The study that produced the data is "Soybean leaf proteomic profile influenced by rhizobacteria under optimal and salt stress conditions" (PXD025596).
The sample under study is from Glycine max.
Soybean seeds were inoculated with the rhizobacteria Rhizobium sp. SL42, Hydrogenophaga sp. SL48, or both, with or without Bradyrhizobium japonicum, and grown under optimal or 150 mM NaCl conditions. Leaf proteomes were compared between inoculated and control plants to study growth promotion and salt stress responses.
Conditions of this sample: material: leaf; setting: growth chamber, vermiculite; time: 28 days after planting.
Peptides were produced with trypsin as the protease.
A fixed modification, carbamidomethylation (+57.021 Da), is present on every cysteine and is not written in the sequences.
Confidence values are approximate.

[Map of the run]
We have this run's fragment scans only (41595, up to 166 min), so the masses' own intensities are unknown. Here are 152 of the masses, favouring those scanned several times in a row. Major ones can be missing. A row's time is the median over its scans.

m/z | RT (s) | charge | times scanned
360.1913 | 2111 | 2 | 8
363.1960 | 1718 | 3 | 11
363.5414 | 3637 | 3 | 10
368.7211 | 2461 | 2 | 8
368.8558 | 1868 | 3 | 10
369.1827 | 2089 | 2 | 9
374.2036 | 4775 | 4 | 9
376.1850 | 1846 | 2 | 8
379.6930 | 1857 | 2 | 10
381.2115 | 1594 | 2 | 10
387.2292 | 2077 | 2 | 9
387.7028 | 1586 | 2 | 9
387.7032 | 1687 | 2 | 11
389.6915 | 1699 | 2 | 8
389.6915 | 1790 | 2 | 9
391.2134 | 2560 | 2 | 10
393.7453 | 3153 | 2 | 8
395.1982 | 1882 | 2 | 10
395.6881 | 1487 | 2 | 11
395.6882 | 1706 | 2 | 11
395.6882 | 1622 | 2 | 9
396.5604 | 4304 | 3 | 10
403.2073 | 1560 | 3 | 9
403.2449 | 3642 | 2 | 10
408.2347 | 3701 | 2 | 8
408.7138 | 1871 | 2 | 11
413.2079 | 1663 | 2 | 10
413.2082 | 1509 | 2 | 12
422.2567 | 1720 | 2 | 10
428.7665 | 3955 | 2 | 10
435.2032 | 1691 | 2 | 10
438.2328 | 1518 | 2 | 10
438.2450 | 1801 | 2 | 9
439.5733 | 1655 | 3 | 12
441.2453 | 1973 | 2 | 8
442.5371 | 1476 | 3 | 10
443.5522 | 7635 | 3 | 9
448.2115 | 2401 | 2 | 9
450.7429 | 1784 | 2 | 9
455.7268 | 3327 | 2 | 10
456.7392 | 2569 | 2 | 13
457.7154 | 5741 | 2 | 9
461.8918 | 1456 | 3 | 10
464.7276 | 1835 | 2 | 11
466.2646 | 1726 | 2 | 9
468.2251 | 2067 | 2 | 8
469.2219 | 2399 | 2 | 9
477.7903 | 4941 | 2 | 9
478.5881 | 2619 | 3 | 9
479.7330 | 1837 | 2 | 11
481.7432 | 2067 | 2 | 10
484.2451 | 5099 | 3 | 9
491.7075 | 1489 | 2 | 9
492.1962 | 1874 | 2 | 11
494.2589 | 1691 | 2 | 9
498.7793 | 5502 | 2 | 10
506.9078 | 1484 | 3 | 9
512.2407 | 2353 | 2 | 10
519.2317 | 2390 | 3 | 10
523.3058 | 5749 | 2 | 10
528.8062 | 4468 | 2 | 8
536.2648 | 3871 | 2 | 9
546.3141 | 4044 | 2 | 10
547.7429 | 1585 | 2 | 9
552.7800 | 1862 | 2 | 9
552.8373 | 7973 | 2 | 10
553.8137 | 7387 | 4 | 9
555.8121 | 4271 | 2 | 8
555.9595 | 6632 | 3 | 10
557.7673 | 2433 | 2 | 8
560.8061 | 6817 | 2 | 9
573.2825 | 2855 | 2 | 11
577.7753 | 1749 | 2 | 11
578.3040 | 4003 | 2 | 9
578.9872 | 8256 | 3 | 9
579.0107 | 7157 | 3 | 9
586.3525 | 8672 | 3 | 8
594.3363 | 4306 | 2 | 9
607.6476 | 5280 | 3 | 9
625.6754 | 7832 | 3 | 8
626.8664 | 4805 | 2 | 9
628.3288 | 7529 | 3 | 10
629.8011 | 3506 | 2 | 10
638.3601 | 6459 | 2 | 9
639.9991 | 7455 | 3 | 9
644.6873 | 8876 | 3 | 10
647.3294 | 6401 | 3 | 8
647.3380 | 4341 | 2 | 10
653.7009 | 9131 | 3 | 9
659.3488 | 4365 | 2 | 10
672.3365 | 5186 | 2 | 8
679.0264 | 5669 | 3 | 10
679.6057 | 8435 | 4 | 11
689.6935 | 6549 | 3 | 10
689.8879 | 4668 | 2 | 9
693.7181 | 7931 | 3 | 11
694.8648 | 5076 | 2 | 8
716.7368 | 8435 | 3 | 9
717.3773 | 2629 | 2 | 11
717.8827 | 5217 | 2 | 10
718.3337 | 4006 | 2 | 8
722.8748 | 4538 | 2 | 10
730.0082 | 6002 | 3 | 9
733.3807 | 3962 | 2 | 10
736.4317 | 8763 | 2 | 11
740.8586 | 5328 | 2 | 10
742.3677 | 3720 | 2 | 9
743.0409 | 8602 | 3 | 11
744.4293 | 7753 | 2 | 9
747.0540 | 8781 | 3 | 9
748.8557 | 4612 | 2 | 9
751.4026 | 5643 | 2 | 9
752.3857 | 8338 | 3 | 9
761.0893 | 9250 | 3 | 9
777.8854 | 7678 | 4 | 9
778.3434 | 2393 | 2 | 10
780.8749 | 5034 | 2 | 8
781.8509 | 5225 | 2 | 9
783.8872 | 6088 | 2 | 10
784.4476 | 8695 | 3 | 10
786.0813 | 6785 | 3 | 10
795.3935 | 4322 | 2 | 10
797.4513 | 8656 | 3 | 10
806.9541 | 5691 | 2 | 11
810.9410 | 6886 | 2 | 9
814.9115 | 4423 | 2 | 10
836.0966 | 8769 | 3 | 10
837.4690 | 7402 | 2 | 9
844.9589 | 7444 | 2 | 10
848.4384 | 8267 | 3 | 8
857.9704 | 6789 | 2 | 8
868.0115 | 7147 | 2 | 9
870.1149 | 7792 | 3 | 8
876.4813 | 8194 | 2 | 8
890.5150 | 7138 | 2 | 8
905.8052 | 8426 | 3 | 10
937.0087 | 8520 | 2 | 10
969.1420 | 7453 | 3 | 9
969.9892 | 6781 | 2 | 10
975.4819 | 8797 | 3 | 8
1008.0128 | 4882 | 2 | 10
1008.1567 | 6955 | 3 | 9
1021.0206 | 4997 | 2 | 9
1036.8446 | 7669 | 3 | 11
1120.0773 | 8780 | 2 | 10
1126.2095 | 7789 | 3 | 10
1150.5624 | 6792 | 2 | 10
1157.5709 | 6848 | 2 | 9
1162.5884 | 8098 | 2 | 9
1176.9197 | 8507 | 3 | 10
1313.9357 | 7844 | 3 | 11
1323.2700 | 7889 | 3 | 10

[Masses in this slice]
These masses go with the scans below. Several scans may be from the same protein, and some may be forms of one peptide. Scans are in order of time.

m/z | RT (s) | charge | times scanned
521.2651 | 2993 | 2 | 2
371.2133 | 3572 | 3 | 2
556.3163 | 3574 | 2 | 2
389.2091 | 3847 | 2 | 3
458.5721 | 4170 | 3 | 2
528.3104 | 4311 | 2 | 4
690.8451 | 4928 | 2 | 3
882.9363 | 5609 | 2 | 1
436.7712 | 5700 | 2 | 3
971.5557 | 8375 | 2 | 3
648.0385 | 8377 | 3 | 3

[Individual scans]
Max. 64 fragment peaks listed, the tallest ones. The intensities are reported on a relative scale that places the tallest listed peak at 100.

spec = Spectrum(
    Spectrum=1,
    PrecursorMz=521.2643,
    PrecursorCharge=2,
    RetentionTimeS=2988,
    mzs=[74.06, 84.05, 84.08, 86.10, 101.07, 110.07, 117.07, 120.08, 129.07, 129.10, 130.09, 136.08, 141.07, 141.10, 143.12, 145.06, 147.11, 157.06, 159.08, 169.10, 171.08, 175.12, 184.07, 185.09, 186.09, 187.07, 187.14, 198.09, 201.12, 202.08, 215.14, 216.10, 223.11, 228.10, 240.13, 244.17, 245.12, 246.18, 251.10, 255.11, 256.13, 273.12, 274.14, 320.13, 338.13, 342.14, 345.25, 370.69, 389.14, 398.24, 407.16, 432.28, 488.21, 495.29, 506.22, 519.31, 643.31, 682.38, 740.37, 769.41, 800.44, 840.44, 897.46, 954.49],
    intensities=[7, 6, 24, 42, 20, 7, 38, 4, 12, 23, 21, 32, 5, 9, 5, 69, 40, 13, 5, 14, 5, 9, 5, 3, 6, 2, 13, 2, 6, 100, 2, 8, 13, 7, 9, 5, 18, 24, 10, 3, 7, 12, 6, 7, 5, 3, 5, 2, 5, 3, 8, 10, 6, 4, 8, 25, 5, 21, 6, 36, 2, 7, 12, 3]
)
Fragment assignments: {"147.11": "y(1)", "246.18": "y(2)", "345.25": "y(3)", "432.28": "y(4)", "519.31": "y(5)", "682.38": "y(6)", "769.41": "y(7)", "840.44": "y(8)", "897.46": "y(9)", "954.49": "y(10)", "145.06": "b(2)", "202.08": "b(3)", "273.12": "b(4)", "129.10": "y(1)-H2O", "130.09": "y(1)-NH3", "184.07": "b(3)-H2O", "255.11": "b(4)-H2O", "342.14": "b(5)-H2O", "117.07": "a(2)", "245.12": "a(4)", "101.07": "internal GA-CO", "129.07": "internal GA", "141.07": "internal AS-H2O", "159.08": "internal AS", "186.09": "internal GGA", "198.09": "internal GAS-H2O", "216.10": "internal GAS", "223.11": "internal SY-CO", "251.10": "internal SY", "256.13": "internal SSV-H2O", "274.14": "internal SSV", "320.13": "internal SYS-H2O", "338.13": "internal SYS", "84.08": "Imm-K-NH3", "136.08": "Imm-Y"}
First choice: SGGASYSSVVK (prob. 99%)

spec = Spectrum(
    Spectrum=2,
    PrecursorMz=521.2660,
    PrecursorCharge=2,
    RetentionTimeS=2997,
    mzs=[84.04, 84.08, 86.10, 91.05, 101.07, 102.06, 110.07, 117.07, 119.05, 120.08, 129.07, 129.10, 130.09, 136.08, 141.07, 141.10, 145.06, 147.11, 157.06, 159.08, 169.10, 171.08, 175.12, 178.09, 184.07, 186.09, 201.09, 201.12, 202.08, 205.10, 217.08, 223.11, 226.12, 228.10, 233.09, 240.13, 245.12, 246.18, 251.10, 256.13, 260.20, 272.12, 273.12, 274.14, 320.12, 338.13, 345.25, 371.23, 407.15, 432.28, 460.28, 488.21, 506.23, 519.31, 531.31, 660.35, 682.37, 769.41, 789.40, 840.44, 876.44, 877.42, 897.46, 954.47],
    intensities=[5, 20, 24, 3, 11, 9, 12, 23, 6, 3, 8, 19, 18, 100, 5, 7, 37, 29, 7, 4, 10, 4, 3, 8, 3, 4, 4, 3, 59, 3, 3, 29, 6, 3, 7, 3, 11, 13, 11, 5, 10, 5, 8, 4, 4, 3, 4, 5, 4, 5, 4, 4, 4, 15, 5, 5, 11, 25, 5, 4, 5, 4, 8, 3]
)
Same precursor as scan 1 and at about the same time. Shared peaks include scan 1's y(2), y(3), y(4), y(5), y(6), y(7), y(8) and y(9).
Fragment assignments: {"147.11": "y(1)", "246.18": "y(2)", "345.25": "y(3)", "432.28": "y(4)", "519.31": "y(5)", "682.37": "y(6)", "769.41": "y(7)", "840.44": "y(8)", "897.46": "y(9)", "145.06": "b(2)", "202.08": "b(3)", "273.12": "b(4)", "129.10": "y(1)-H2O", "130.09": "y(1)-NH3", "184.07": "b(3)-H2O", "117.07": "a(2)", "245.12": "a(4)", "101.07": "internal GA-CO", "129.07": "internal GA", "141.07": "internal AS-H2O", "159.08": "internal AS", "186.09": "internal GGA", "256.13": "internal SSV-H2O", "274.14": "internal SSV", "320.12": "internal SYS-H2O", "338.13": "internal SYS", "84.08": "Imm-K-NH3", "136.08": "Imm-Y"}
First choice: SGGASYSSVVK (prob. 99%)
Further peaks fit a co-eluting peptide: YSEEAAELK (2+), giving b(2) 251.10, y(2) 260.20, y(4) 460.28, y(5) 531.31, y(6) 660.35, y(7) 789.40

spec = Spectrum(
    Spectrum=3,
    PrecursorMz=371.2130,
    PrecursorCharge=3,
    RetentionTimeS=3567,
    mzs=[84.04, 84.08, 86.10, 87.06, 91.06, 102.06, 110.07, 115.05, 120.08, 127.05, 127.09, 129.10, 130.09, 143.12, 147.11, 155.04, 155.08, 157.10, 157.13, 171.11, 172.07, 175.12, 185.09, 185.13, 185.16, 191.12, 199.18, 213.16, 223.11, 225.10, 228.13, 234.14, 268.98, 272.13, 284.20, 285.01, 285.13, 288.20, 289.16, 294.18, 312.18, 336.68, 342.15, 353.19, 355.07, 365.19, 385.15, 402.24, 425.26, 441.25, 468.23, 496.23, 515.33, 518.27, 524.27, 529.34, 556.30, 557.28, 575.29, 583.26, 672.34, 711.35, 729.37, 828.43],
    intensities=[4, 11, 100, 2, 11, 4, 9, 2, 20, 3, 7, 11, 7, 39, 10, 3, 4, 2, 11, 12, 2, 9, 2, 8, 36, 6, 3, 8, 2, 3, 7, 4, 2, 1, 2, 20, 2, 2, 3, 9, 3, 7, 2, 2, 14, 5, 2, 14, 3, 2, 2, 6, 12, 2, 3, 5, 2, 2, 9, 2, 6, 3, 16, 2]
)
Fragment assignments: {"147.11": "y(1)", "234.14": "y(2)", "518.27": "y(4)", "575.29": "y(5)", "672.34": "y(6)", "336.68": "y(6)²⁺", "729.37": "y(7)", "365.19": "y(7)²⁺", "828.43": "y(8)", "213.16": "b(2)", "284.20": "b(3)", "129.10": "y(1)-H2O", "130.09": "y(1)-NH3", "353.19": "y(3)-H2O", "557.28": "y(5)-H2O", "711.35": "y(7)-H2O", "185.16": "a(2)", "127.09": "internal GP-CO", "143.12": "internal AV-CO", "155.08": "internal GP", "157.10": "internal VG", "157.13": "internal IA-CO", "171.11": "internal AV", "185.13": "internal IA", "225.10": "internal HS", "228.13": "internal AVG", "285.13": "internal FH", "342.15": "internal GFH", "84.08": "Imm-K-NH3", "86.10": "Imm-L/I", "110.07": "Imm-H", "120.08": "Imm-F"}
First choice: VIAVGPGFHSK (prob. 99%)

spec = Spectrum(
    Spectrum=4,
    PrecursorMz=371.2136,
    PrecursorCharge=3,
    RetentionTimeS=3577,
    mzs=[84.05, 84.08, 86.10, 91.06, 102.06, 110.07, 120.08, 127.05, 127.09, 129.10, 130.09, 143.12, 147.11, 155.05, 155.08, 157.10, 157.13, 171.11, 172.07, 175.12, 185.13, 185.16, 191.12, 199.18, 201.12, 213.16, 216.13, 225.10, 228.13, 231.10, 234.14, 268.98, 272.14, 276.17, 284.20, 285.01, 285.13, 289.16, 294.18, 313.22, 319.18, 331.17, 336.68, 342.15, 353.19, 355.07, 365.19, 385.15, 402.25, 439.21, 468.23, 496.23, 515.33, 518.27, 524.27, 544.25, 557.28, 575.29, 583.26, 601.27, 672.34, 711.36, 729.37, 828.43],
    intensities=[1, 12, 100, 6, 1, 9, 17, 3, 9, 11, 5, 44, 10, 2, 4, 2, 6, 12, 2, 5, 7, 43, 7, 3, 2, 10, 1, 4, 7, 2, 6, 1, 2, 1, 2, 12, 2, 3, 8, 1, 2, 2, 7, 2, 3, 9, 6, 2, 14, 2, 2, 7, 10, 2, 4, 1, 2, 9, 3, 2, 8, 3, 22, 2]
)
The same precursor as scan 3 and at about the same time. The peaks in common include that scan's y(2), y(4), y(5), y(6), y(6)²⁺, y(7), y(7)²⁺ and y(8).
Fragment assignments: {"147.11": "y(1)", "234.14": "y(2)", "518.27": "y(4)", "575.29": "y(5)", "672.34": "y(6)", "336.68": "y(6)²⁺", "729.37": "y(7)", "365.19": "y(7)²⁺", "828.43": "y(8)", "213.16": "b(2)", "284.20": "b(3)", "129.10": "y(1)-H2O", "130.09": "y(1)-NH3", "216.13": "y(2)-H2O", "353.19": "y(3)-H2O", "557.28": "y(5)-H2O", "711.36": "y(7)-H2O", "185.16": "a(2)", "127.09": "internal GP-CO", "143.12": "internal AV-CO", "155.08": "internal GP", "157.10": "internal VG", "157.13": "internal IA-CO", "171.11": "internal AV", "185.13": "internal IA", "225.10": "internal HS", "228.13": "internal AVG", "285.13": "internal FH", "342.15": "internal GFH", "439.21": "internal PGFH", "84.08": "Imm-K-NH3", "86.10": "Imm-L/I", "110.07": "Imm-H", "120.08": "Imm-F"}
First choice: VIAVGPGFHSK (prob. 99%)

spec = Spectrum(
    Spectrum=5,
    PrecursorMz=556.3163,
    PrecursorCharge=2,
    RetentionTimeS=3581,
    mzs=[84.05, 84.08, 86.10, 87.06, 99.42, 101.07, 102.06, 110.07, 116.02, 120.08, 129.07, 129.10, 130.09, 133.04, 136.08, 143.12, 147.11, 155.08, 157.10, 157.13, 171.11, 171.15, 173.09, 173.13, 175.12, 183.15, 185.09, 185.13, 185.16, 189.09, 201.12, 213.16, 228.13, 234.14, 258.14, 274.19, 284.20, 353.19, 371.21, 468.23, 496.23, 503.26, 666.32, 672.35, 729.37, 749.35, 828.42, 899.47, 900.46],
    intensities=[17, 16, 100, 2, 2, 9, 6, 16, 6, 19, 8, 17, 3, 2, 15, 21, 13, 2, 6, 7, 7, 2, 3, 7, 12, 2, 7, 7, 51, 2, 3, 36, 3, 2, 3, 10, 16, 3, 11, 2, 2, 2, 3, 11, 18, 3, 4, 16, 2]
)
The same neutral mass as scan 3, in a different charge state and at about the same time. Recurring here: scan 3's b(2), b(3), y(1), y(2), y(6) and y(7).
Fragment assignments: {"147.11": "y(1)", "234.14": "y(2)", "371.21": "y(3)", "672.35": "y(6)", "729.37": "y(7)", "899.47": "y(9)", "213.16": "b(2)", "284.20": "b(3)", "129.10": "y(1)-H2O", "130.09": "y(1)-NH3", "353.19": "y(3)-H2O", "185.16": "a(2)", "143.12": "internal AV-CO", "155.08": "internal GP", "157.10": "internal VG", "157.13": "internal IA-CO", "171.11": "internal AV", "185.13": "internal IA", "228.13": "internal AVG", "84.08": "Imm-K-NH3", "86.10": "Imm-L/I", "110.07": "Imm-H", "120.08": "Imm-F"}
First choice: VIAVGPGFHSK (prob. 99%)

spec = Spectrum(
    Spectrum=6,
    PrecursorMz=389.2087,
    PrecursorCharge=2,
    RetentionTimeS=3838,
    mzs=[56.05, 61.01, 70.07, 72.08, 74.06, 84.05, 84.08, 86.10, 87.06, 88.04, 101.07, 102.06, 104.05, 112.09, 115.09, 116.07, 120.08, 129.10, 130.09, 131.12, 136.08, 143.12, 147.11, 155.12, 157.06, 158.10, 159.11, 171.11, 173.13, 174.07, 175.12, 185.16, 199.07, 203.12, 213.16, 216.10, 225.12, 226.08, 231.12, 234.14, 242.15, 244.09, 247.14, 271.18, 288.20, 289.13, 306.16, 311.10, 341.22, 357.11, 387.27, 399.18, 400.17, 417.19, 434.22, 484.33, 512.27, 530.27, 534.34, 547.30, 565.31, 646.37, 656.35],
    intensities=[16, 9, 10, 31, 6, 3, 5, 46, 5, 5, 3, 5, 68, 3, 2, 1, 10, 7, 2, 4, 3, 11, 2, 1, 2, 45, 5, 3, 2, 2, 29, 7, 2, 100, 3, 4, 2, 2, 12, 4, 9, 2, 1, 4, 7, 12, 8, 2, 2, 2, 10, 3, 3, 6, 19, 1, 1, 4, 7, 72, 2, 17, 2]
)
Fragment assignments: {"175.12": "y(1)", "306.16": "y(2)", "547.30": "y(5)", "646.37": "y(6)", "231.12": "b(2)", "289.13": "y(2)-NH3", "530.27": "y(5)-NH3", "203.12": "a(2)", "242.15": "internal GAL", "341.22": "internal VGAL", "72.08": "Imm-V", "86.10": "Imm-L/I", "104.05": "Imm-M", "112.09": "Imm-R-NH3"}
First choice: MVGALMR (prob. 85%)

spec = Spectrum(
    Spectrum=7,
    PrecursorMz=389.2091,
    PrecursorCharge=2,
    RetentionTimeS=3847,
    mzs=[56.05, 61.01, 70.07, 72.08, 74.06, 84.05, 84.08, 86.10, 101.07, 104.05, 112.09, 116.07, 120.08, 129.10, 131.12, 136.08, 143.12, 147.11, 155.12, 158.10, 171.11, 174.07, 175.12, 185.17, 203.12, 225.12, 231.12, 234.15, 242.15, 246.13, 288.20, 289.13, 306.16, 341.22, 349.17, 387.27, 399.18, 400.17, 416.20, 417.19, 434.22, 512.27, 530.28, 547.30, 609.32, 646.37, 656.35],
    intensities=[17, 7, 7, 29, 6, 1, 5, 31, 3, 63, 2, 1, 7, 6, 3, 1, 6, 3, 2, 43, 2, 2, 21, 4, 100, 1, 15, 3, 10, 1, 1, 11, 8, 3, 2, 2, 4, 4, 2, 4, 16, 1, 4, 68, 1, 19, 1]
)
The same precursor as scan 6 and at about the same time. Shared peaks include that scan's b(2), y(1), y(2), y(5) and y(6).
Fragment assignments: {"175.12": "y(1)", "306.16": "y(2)", "547.30": "y(5)", "646.37": "y(6)", "231.12": "b(2)", "289.13": "y(2)-NH3", "530.28": "y(5)-NH3", "203.12": "a(2)", "242.15": "internal GAL", "341.22": "internal VGAL", "72.08": "Imm-V", "86.10": "Imm-L/I", "104.05": "Imm-M", "112.09": "Imm-R-NH3"}
First choice: MVGALMR (prob. 75%)

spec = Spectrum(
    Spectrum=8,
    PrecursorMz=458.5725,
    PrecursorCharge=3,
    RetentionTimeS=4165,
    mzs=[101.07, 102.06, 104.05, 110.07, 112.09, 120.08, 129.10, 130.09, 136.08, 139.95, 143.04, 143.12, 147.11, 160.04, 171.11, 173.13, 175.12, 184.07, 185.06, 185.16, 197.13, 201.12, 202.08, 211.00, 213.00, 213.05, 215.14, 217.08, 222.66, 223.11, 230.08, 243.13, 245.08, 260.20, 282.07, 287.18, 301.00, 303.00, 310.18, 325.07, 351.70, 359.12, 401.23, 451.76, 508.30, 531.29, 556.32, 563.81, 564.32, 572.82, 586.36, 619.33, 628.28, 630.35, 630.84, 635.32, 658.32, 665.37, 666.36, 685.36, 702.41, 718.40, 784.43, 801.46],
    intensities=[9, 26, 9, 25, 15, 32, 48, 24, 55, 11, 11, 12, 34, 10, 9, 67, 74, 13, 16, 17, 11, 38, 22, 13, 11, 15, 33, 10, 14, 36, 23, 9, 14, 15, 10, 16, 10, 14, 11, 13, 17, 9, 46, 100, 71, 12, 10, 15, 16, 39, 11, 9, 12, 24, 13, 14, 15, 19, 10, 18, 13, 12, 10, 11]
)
Fragment assignments: {"175.12": "y(1)", "222.66": "y(3)²⁺", "287.18": "y(4)²⁺", "351.70": "y(5)²⁺", "801.46": "y(6)", "401.23": "y(6)²⁺", "451.76": "y(7)²⁺", "508.30": "y(8)²⁺", "572.82": "y(9)²⁺", "230.08": "b(2)", "359.12": "b(3)", "556.32": "y(4)-NH3", "685.36": "y(5)-NH3", "784.43": "y(6)-NH3", "563.81": "y(9)-H2O²⁺", "213.05": "b(2)-NH3", "202.08": "a(2)", "102.06": "Imm-E", "112.09": "Imm-R-NH3", "564.32": "y(9)-H2O²⁺ iso1"}
First choice: NDELTVEELRR (prob. 99%)

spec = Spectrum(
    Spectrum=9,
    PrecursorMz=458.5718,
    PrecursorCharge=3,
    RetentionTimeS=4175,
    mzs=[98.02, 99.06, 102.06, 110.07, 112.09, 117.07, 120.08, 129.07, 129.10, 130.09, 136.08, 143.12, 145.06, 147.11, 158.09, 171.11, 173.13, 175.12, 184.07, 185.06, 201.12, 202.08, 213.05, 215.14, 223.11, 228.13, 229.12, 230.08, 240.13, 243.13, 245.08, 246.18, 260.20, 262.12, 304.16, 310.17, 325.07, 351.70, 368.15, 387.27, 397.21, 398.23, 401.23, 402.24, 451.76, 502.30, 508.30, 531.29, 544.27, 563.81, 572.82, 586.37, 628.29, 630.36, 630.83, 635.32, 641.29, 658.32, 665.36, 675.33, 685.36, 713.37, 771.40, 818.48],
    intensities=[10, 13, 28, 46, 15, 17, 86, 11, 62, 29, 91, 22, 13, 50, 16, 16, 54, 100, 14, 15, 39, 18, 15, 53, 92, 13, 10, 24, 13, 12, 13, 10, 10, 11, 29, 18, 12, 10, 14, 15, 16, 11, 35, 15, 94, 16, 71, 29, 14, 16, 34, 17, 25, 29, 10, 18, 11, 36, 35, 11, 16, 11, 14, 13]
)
Same precursor as scan 8 and at about the same time. Shared peaks include scan 8's b(2), y(1), y(5)²⁺, y(6)²⁺, y(7)²⁺, y(8)²⁺ and y(9)²⁺.
Fragment assignments: {"175.12": "y(1)", "351.70": "y(5)²⁺", "401.23": "y(6)²⁺", "451.76": "y(7)²⁺", "508.30": "y(8)²⁺", "572.82": "y(9)²⁺", "230.08": "b(2)", "158.09": "y(1)-NH3", "685.36": "y(5)-NH3", "563.81": "y(9)-H2O²⁺", "213.05": "b(2)-NH3", "202.08": "a(2)", "102.06": "Imm-E", "112.09": "Imm-R-NH3"}
First choice: NDELTVEELRR (prob. 99%)

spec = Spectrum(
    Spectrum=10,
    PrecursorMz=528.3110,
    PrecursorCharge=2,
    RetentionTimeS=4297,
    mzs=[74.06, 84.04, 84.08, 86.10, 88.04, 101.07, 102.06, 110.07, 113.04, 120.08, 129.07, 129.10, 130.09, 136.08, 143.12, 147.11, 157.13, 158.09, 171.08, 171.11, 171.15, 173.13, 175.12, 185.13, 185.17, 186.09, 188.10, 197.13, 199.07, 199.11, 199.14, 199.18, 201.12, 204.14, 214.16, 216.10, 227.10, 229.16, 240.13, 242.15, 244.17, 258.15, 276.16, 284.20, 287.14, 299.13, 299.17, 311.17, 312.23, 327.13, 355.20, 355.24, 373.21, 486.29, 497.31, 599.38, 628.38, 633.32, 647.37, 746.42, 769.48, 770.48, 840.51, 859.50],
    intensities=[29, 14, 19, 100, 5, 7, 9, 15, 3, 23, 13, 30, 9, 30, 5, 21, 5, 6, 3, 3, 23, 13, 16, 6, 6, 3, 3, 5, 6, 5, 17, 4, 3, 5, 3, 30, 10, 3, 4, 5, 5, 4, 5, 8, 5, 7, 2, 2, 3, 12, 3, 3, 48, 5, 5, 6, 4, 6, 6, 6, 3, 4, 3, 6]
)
Fragment assignments: {"147.11": "y(1)", "276.16": "y(2)", "373.21": "y(3)", "486.29": "y(4)", "599.38": "y(5)", "769.48": "y(7)", "840.51": "y(8)", "216.10": "b(2)", "287.14": "b(3)", "129.10": "y(1)-H2O", "130.09": "y(1)-NH3", "258.15": "y(2)-H2O", "355.20": "y(3)-H2O", "199.07": "b(2)-NH3", "327.13": "b(4)-NH3", "74.06": "a(1)", "188.10": "a(2)", "101.07": "internal AG-CO", "129.07": "internal AG", "143.12": "internal GI-CO", "158.09": "internal NA-CO", "171.11": "internal GI", "186.09": "internal NA", "199.11": "internal PE-CO", "227.10": "internal PE", "242.15": "internal AGI", "284.20": "internal GIL", "355.24": "internal AGIL", "84.04": "Imm-E-H2O", "84.08": "Imm-K-NH3", "86.10": "Imm-L/I", "102.06": "Imm-E"}
First choice: TNAGILLPEK (prob. 99%)

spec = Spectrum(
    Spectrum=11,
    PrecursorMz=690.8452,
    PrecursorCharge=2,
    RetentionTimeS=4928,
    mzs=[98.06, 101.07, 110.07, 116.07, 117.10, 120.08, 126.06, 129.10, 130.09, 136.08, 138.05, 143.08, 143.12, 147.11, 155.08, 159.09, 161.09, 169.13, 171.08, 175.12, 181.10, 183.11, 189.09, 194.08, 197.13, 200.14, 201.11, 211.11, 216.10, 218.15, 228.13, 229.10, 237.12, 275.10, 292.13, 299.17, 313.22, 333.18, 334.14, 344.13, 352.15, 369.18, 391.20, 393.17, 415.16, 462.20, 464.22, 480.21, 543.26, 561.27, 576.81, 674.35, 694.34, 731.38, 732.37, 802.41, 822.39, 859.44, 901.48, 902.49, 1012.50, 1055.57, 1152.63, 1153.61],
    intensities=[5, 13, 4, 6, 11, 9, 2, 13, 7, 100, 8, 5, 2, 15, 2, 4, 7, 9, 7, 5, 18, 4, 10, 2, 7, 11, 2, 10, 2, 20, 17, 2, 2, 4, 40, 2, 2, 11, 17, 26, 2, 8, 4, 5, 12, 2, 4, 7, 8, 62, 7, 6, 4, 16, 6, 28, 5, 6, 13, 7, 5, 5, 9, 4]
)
Fragment assignments: {"147.11": "y(1)", "218.15": "y(2)", "333.18": "y(3)", "464.22": "y(4)", "561.27": "y(5)", "674.35": "y(6)", "731.38": "y(7)", "802.41": "y(8)", "901.48": "y(9)", "189.09": "b(2)", "352.15": "b(3)", "480.21": "b(4)", "129.10": "y(1)-H2O", "130.09": "y(1)-NH3", "200.14": "y(2)-H2O", "543.26": "y(5)-H2O", "1012.50": "y(10)-NH3", "171.08": "b(2)-H2O", "334.14": "b(3)-H2O", "462.20": "b(4)-H2O", "161.09": "a(2)", "201.11": "internal PM-CO", "228.13": "internal QV", "229.10": "internal PM", "292.13": "internal YQ", "299.17": "internal QVA", "344.13": "internal PMD", "391.20": "internal YQV", "393.17": "internal TYQ", "415.16": "internal PMDA", "101.07": "Imm-Q", "136.08": "Imm-Y"}
First choice: STYQVAGLPMDAK (prob. 99%)

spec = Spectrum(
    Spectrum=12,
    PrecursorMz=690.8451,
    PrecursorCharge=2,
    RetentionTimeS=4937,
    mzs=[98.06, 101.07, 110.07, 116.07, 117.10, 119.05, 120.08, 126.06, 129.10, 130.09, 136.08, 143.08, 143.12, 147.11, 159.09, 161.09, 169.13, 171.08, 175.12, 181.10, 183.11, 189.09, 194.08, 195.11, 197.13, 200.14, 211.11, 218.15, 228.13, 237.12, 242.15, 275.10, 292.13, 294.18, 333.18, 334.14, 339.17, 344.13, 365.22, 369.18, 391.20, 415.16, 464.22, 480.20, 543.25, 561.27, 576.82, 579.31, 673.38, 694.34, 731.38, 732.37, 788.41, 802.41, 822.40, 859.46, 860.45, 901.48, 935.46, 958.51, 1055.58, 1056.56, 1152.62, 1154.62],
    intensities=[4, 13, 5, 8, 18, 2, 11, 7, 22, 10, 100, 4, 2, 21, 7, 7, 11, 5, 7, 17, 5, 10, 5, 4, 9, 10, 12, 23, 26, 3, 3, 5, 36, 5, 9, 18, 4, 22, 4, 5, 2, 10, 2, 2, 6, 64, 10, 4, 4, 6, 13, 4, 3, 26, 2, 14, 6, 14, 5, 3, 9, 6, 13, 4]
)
Same precursor as scan 11 and at about the same time. Shared peaks include that scan's y(1), y(2), y(3), y(4), y(5), y(7), y(8) and y(9).
Fragment assignments: {"147.11": "y(1)", "218.15": "y(2)", "333.18": "y(3)", "464.22": "y(4)", "561.27": "y(5)", "731.38": "y(7)", "802.41": "y(8)", "901.48": "y(9)", "189.09": "b(2)", "129.10": "y(1)-H2O", "130.09": "y(1)-NH3", "200.14": "y(2)-H2O", "543.25": "y(5)-H2O", "171.08": "b(2)-H2O", "334.14": "b(3)-H2O", "161.09": "a(2)", "242.15": "internal AGL", "292.13": "internal YQ", "344.13": "internal PMD", "391.20": "internal YQV", "415.16": "internal PMDA", "101.07": "Imm-Q", "136.08": "Imm-Y"}
First choice: STYQVAGLPMDAK (prob. 99%)
Further peaks fit a co-eluting peptide: VQPPVADVDQLAK (2+), giving b(2) 228.13, y(6) 673.38, y(7) 788.41, y(8) 859.46, y(9) 958.51, y(11) 1152.62

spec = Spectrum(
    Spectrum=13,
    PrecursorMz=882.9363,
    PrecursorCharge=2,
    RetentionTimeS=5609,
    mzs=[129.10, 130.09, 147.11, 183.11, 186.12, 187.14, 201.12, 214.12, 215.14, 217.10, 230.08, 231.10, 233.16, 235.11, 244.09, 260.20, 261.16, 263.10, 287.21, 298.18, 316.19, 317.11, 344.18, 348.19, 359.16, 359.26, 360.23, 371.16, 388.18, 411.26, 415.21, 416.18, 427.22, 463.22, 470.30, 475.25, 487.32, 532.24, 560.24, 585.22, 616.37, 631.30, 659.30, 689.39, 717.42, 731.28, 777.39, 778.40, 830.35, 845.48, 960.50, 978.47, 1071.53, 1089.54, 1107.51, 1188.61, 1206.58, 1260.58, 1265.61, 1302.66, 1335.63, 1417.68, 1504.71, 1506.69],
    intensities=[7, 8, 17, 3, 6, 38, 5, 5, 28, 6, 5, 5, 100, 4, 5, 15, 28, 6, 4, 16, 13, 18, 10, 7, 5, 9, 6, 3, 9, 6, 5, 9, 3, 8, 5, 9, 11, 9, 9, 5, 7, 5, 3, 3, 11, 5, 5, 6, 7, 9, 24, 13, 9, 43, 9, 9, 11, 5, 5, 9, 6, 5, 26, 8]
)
Fragment assignments: {"147.11": "y(1)", "260.20": "y(2)", "359.26": "y(3)", "487.32": "y(4)", "616.37": "y(5)", "717.42": "y(6)", "845.48": "y(7)", "960.50": "y(8)", "1089.54": "y(9)", "1188.61": "y(10)", "1302.66": "y(11)", "1417.68": "y(12)", "1504.71": "y(13)", "261.16": "b(2)", "348.19": "b(3)", "463.22": "b(4)", "129.10": "y(1)-H2O", "130.09": "y(1)-NH3", "470.30": "y(4)-NH3", "1071.53": "y(9)-H2O", "560.24": "b(5)-NH3", "659.30": "b(6)-NH3", "233.16": "a(2)", "183.11": "internal IS-H2O", "186.12": "internal NV-CO", "201.12": "internal IS", "214.12": "internal NV", "230.08": "internal DN", "231.10": "internal TE", "244.09": "internal DQ", "317.11": "internal SDN", "359.16": "internal QTE", "416.18": "internal SDNV"}
First choice: FISDNVEDQTEQVLK (prob. 99%)

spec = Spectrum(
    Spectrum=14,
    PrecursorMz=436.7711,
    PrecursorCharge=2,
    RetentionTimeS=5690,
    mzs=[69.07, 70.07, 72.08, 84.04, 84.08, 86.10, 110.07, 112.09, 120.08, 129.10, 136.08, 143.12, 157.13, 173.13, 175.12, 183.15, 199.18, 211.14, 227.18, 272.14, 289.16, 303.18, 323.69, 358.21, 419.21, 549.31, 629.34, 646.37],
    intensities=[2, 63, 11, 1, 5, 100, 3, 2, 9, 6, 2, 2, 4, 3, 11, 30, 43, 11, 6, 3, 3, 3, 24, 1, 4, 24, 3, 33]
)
Fragment assignments: {"175.12": "y(1)", "289.16": "y(2)", "549.31": "y(4)", "646.37": "y(5)", "323.69": "y(5)²⁺", "227.18": "b(2)", "272.14": "y(2)-NH3", "419.21": "y(3)-NH3", "629.34": "y(5)-NH3", "199.18": "a(2)", "183.15": "internal IP-CO", "211.14": "internal IP", "358.21": "internal PLF", "70.07": "Imm-P", "86.10": "Imm-L/I", "112.09": "Imm-R-NH3", "120.08": "Imm-F"}
First choice: LIPLFNR (prob. 65%)

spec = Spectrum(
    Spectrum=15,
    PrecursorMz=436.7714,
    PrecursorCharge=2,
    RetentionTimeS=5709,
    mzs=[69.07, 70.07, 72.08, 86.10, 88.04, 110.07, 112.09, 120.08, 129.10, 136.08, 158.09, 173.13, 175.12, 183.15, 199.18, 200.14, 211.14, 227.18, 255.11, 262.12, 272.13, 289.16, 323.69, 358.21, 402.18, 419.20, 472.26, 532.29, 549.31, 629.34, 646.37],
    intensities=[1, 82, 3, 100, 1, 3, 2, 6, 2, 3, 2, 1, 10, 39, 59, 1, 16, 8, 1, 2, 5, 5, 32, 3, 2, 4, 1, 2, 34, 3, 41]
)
Fragment assignments: {"175.12": "y(1)", "289.16": "y(2)", "549.31": "y(4)", "646.37": "y(5)", "323.69": "y(5)²⁺", "227.18": "b(2)", "158.09": "y(1)-NH3", "272.13": "y(2)-NH3", "419.20": "y(3)-NH3", "532.29": "y(4)-NH3", "629.34": "y(5)-NH3", "199.18": "a(2)", "183.15": "internal IP-CO", "211.14": "internal IP", "262.12": "internal FN", "358.21": "internal PLF", "472.26": "internal PLFN", "70.07": "Imm-P", "86.10": "Imm-L/I", "112.09": "Imm-R-NH3", "120.08": "Imm-F"}
First choice: LIPLFNR (prob. 60%)

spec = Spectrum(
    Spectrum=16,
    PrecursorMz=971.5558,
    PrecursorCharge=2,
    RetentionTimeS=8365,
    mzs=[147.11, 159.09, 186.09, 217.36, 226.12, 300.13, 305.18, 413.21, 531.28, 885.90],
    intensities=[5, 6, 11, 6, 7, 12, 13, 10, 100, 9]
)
Fragment assignments: {"147.11": "y(1)", "305.18": "y(3)", "531.28": "y(5)", "186.09": "b(2)", "300.13": "b(3)", "413.21": "b(4)"}
First choice: ANNLLFVSGVLGLIPETGK (prob. 90%)

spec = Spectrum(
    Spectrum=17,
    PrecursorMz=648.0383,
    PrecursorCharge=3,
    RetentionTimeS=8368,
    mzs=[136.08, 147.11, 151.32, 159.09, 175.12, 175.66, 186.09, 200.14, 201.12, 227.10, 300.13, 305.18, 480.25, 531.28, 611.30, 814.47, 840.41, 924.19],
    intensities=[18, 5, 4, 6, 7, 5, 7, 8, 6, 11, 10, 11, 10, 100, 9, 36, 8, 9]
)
Same neutral mass as scan 16, in a different charge state and at about the same time. Recurring here: that scan's b(2), b(3), y(1), y(3) and y(5).
Fragment assignments: {"147.11": "y(1)", "305.18": "y(3)", "531.28": "y(5)", "814.47": "y(8)", "186.09": "b(2)", "300.13": "b(3)", "227.10": "internal PE"}
First choice: ANNLLFVSGVLGLIPETGK (prob. 90%)

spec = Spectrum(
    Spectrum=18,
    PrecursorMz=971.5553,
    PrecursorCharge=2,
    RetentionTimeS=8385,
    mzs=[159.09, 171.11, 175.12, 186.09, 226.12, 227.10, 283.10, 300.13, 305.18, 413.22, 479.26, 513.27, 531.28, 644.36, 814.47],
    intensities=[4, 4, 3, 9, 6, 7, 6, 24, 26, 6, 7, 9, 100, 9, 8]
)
Same precursor as scan 16 and at about the same time. Shared peaks include scan 16's b(2), b(3), b(4), y(3) and y(5).
Fragment assignments: {"305.18": "y(3)", "531.28": "y(5)", "644.36": "y(6)", "814.47": "y(8)", "186.09": "b(2)", "300.13": "b(3)", "413.22": "b(4)", "513.27": "y(5)-H2O", "283.10": "b(3)-NH3", "171.11": "internal LG", "227.10": "internal PE"}
First choice: ANNLLFVSGVLGLIPETGK (prob. 90%)

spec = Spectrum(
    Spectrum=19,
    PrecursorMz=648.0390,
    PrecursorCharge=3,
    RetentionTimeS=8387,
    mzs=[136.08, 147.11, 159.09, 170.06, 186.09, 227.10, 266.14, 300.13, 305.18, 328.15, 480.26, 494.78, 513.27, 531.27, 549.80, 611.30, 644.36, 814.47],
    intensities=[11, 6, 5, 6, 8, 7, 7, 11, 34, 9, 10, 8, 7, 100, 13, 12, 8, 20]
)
Same neutral mass as scan 18, at another charge and at about the same time. The peaks in common include scan 18's b(2), b(3), y(3), y(5), y(6) and y(8).
Fragment assignments: {"147.11": "y(1)", "305.18": "y(3)", "531.27": "y(5)", "266.14": "y(5)²⁺", "644.36": "y(6)", "814.47": "y(8)", "186.09": "b(2)", "300.13": "b(3)", "513.27": "y(5)-H2O", "227.10": "internal PE", "328.15": "internal PET"}
First choice: ANNLLFVSGVLGLIPETGK (prob. 90%)

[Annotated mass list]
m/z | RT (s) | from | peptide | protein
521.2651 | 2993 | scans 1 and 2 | SGGASYSSVVK | Uncharacterized protein (I1KY80)
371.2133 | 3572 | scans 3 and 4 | VIAVGPGFHSK | Protein groES (C6SZ55)
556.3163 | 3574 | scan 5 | VIAVGPGFHSK | Protein groES (C6SZ55)
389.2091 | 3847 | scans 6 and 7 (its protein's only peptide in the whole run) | MVGALMR | Terpene synthase metal-binding domain-containing protein (A0A0R0H3H1) (rests on one peptide)
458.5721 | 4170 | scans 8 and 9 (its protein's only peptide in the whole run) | NDELTVEELRR | anthranilate synthase (K7MFE5) (rests on one peptide)
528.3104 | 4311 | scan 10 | TNAGILLPEK | Protein groES (C6SZ55)
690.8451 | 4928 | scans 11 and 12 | STYQVAGLPMDAK | Uncharacterized protein (I1KY80)
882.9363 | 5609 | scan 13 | FISDNVEDQTEQVLK | Uncharacterized protein (I1KY80)
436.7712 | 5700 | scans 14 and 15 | LIPLFNR (uncertain) | Protein groES (C6SZ55), if the peptide is right
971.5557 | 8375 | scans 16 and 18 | ANNLLFVSGVLGLIPETGK | Uncharacterized protein (I1KY80)
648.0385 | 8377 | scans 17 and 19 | ANNLLFVSGVLGLIPETGK | Uncharacterized protein (I1KY80)

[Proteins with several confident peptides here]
- Scans 1, 2, 11, 12, 13, 16, 17, 18 and 19: 4 peptides of Uncharacterized protein (LOC100785544, I1KY80). These scans cover residues 85-118, 126-136 and 166-178 of its 187 residues.
- Scans 3, 4, 5 and 10: 2 peptides of Protein groES (LOC100306384, C6SZ55). These scans cover residues 23-32 and 41-51 of its 97 residues. Scans 14 and 15 may belong here too.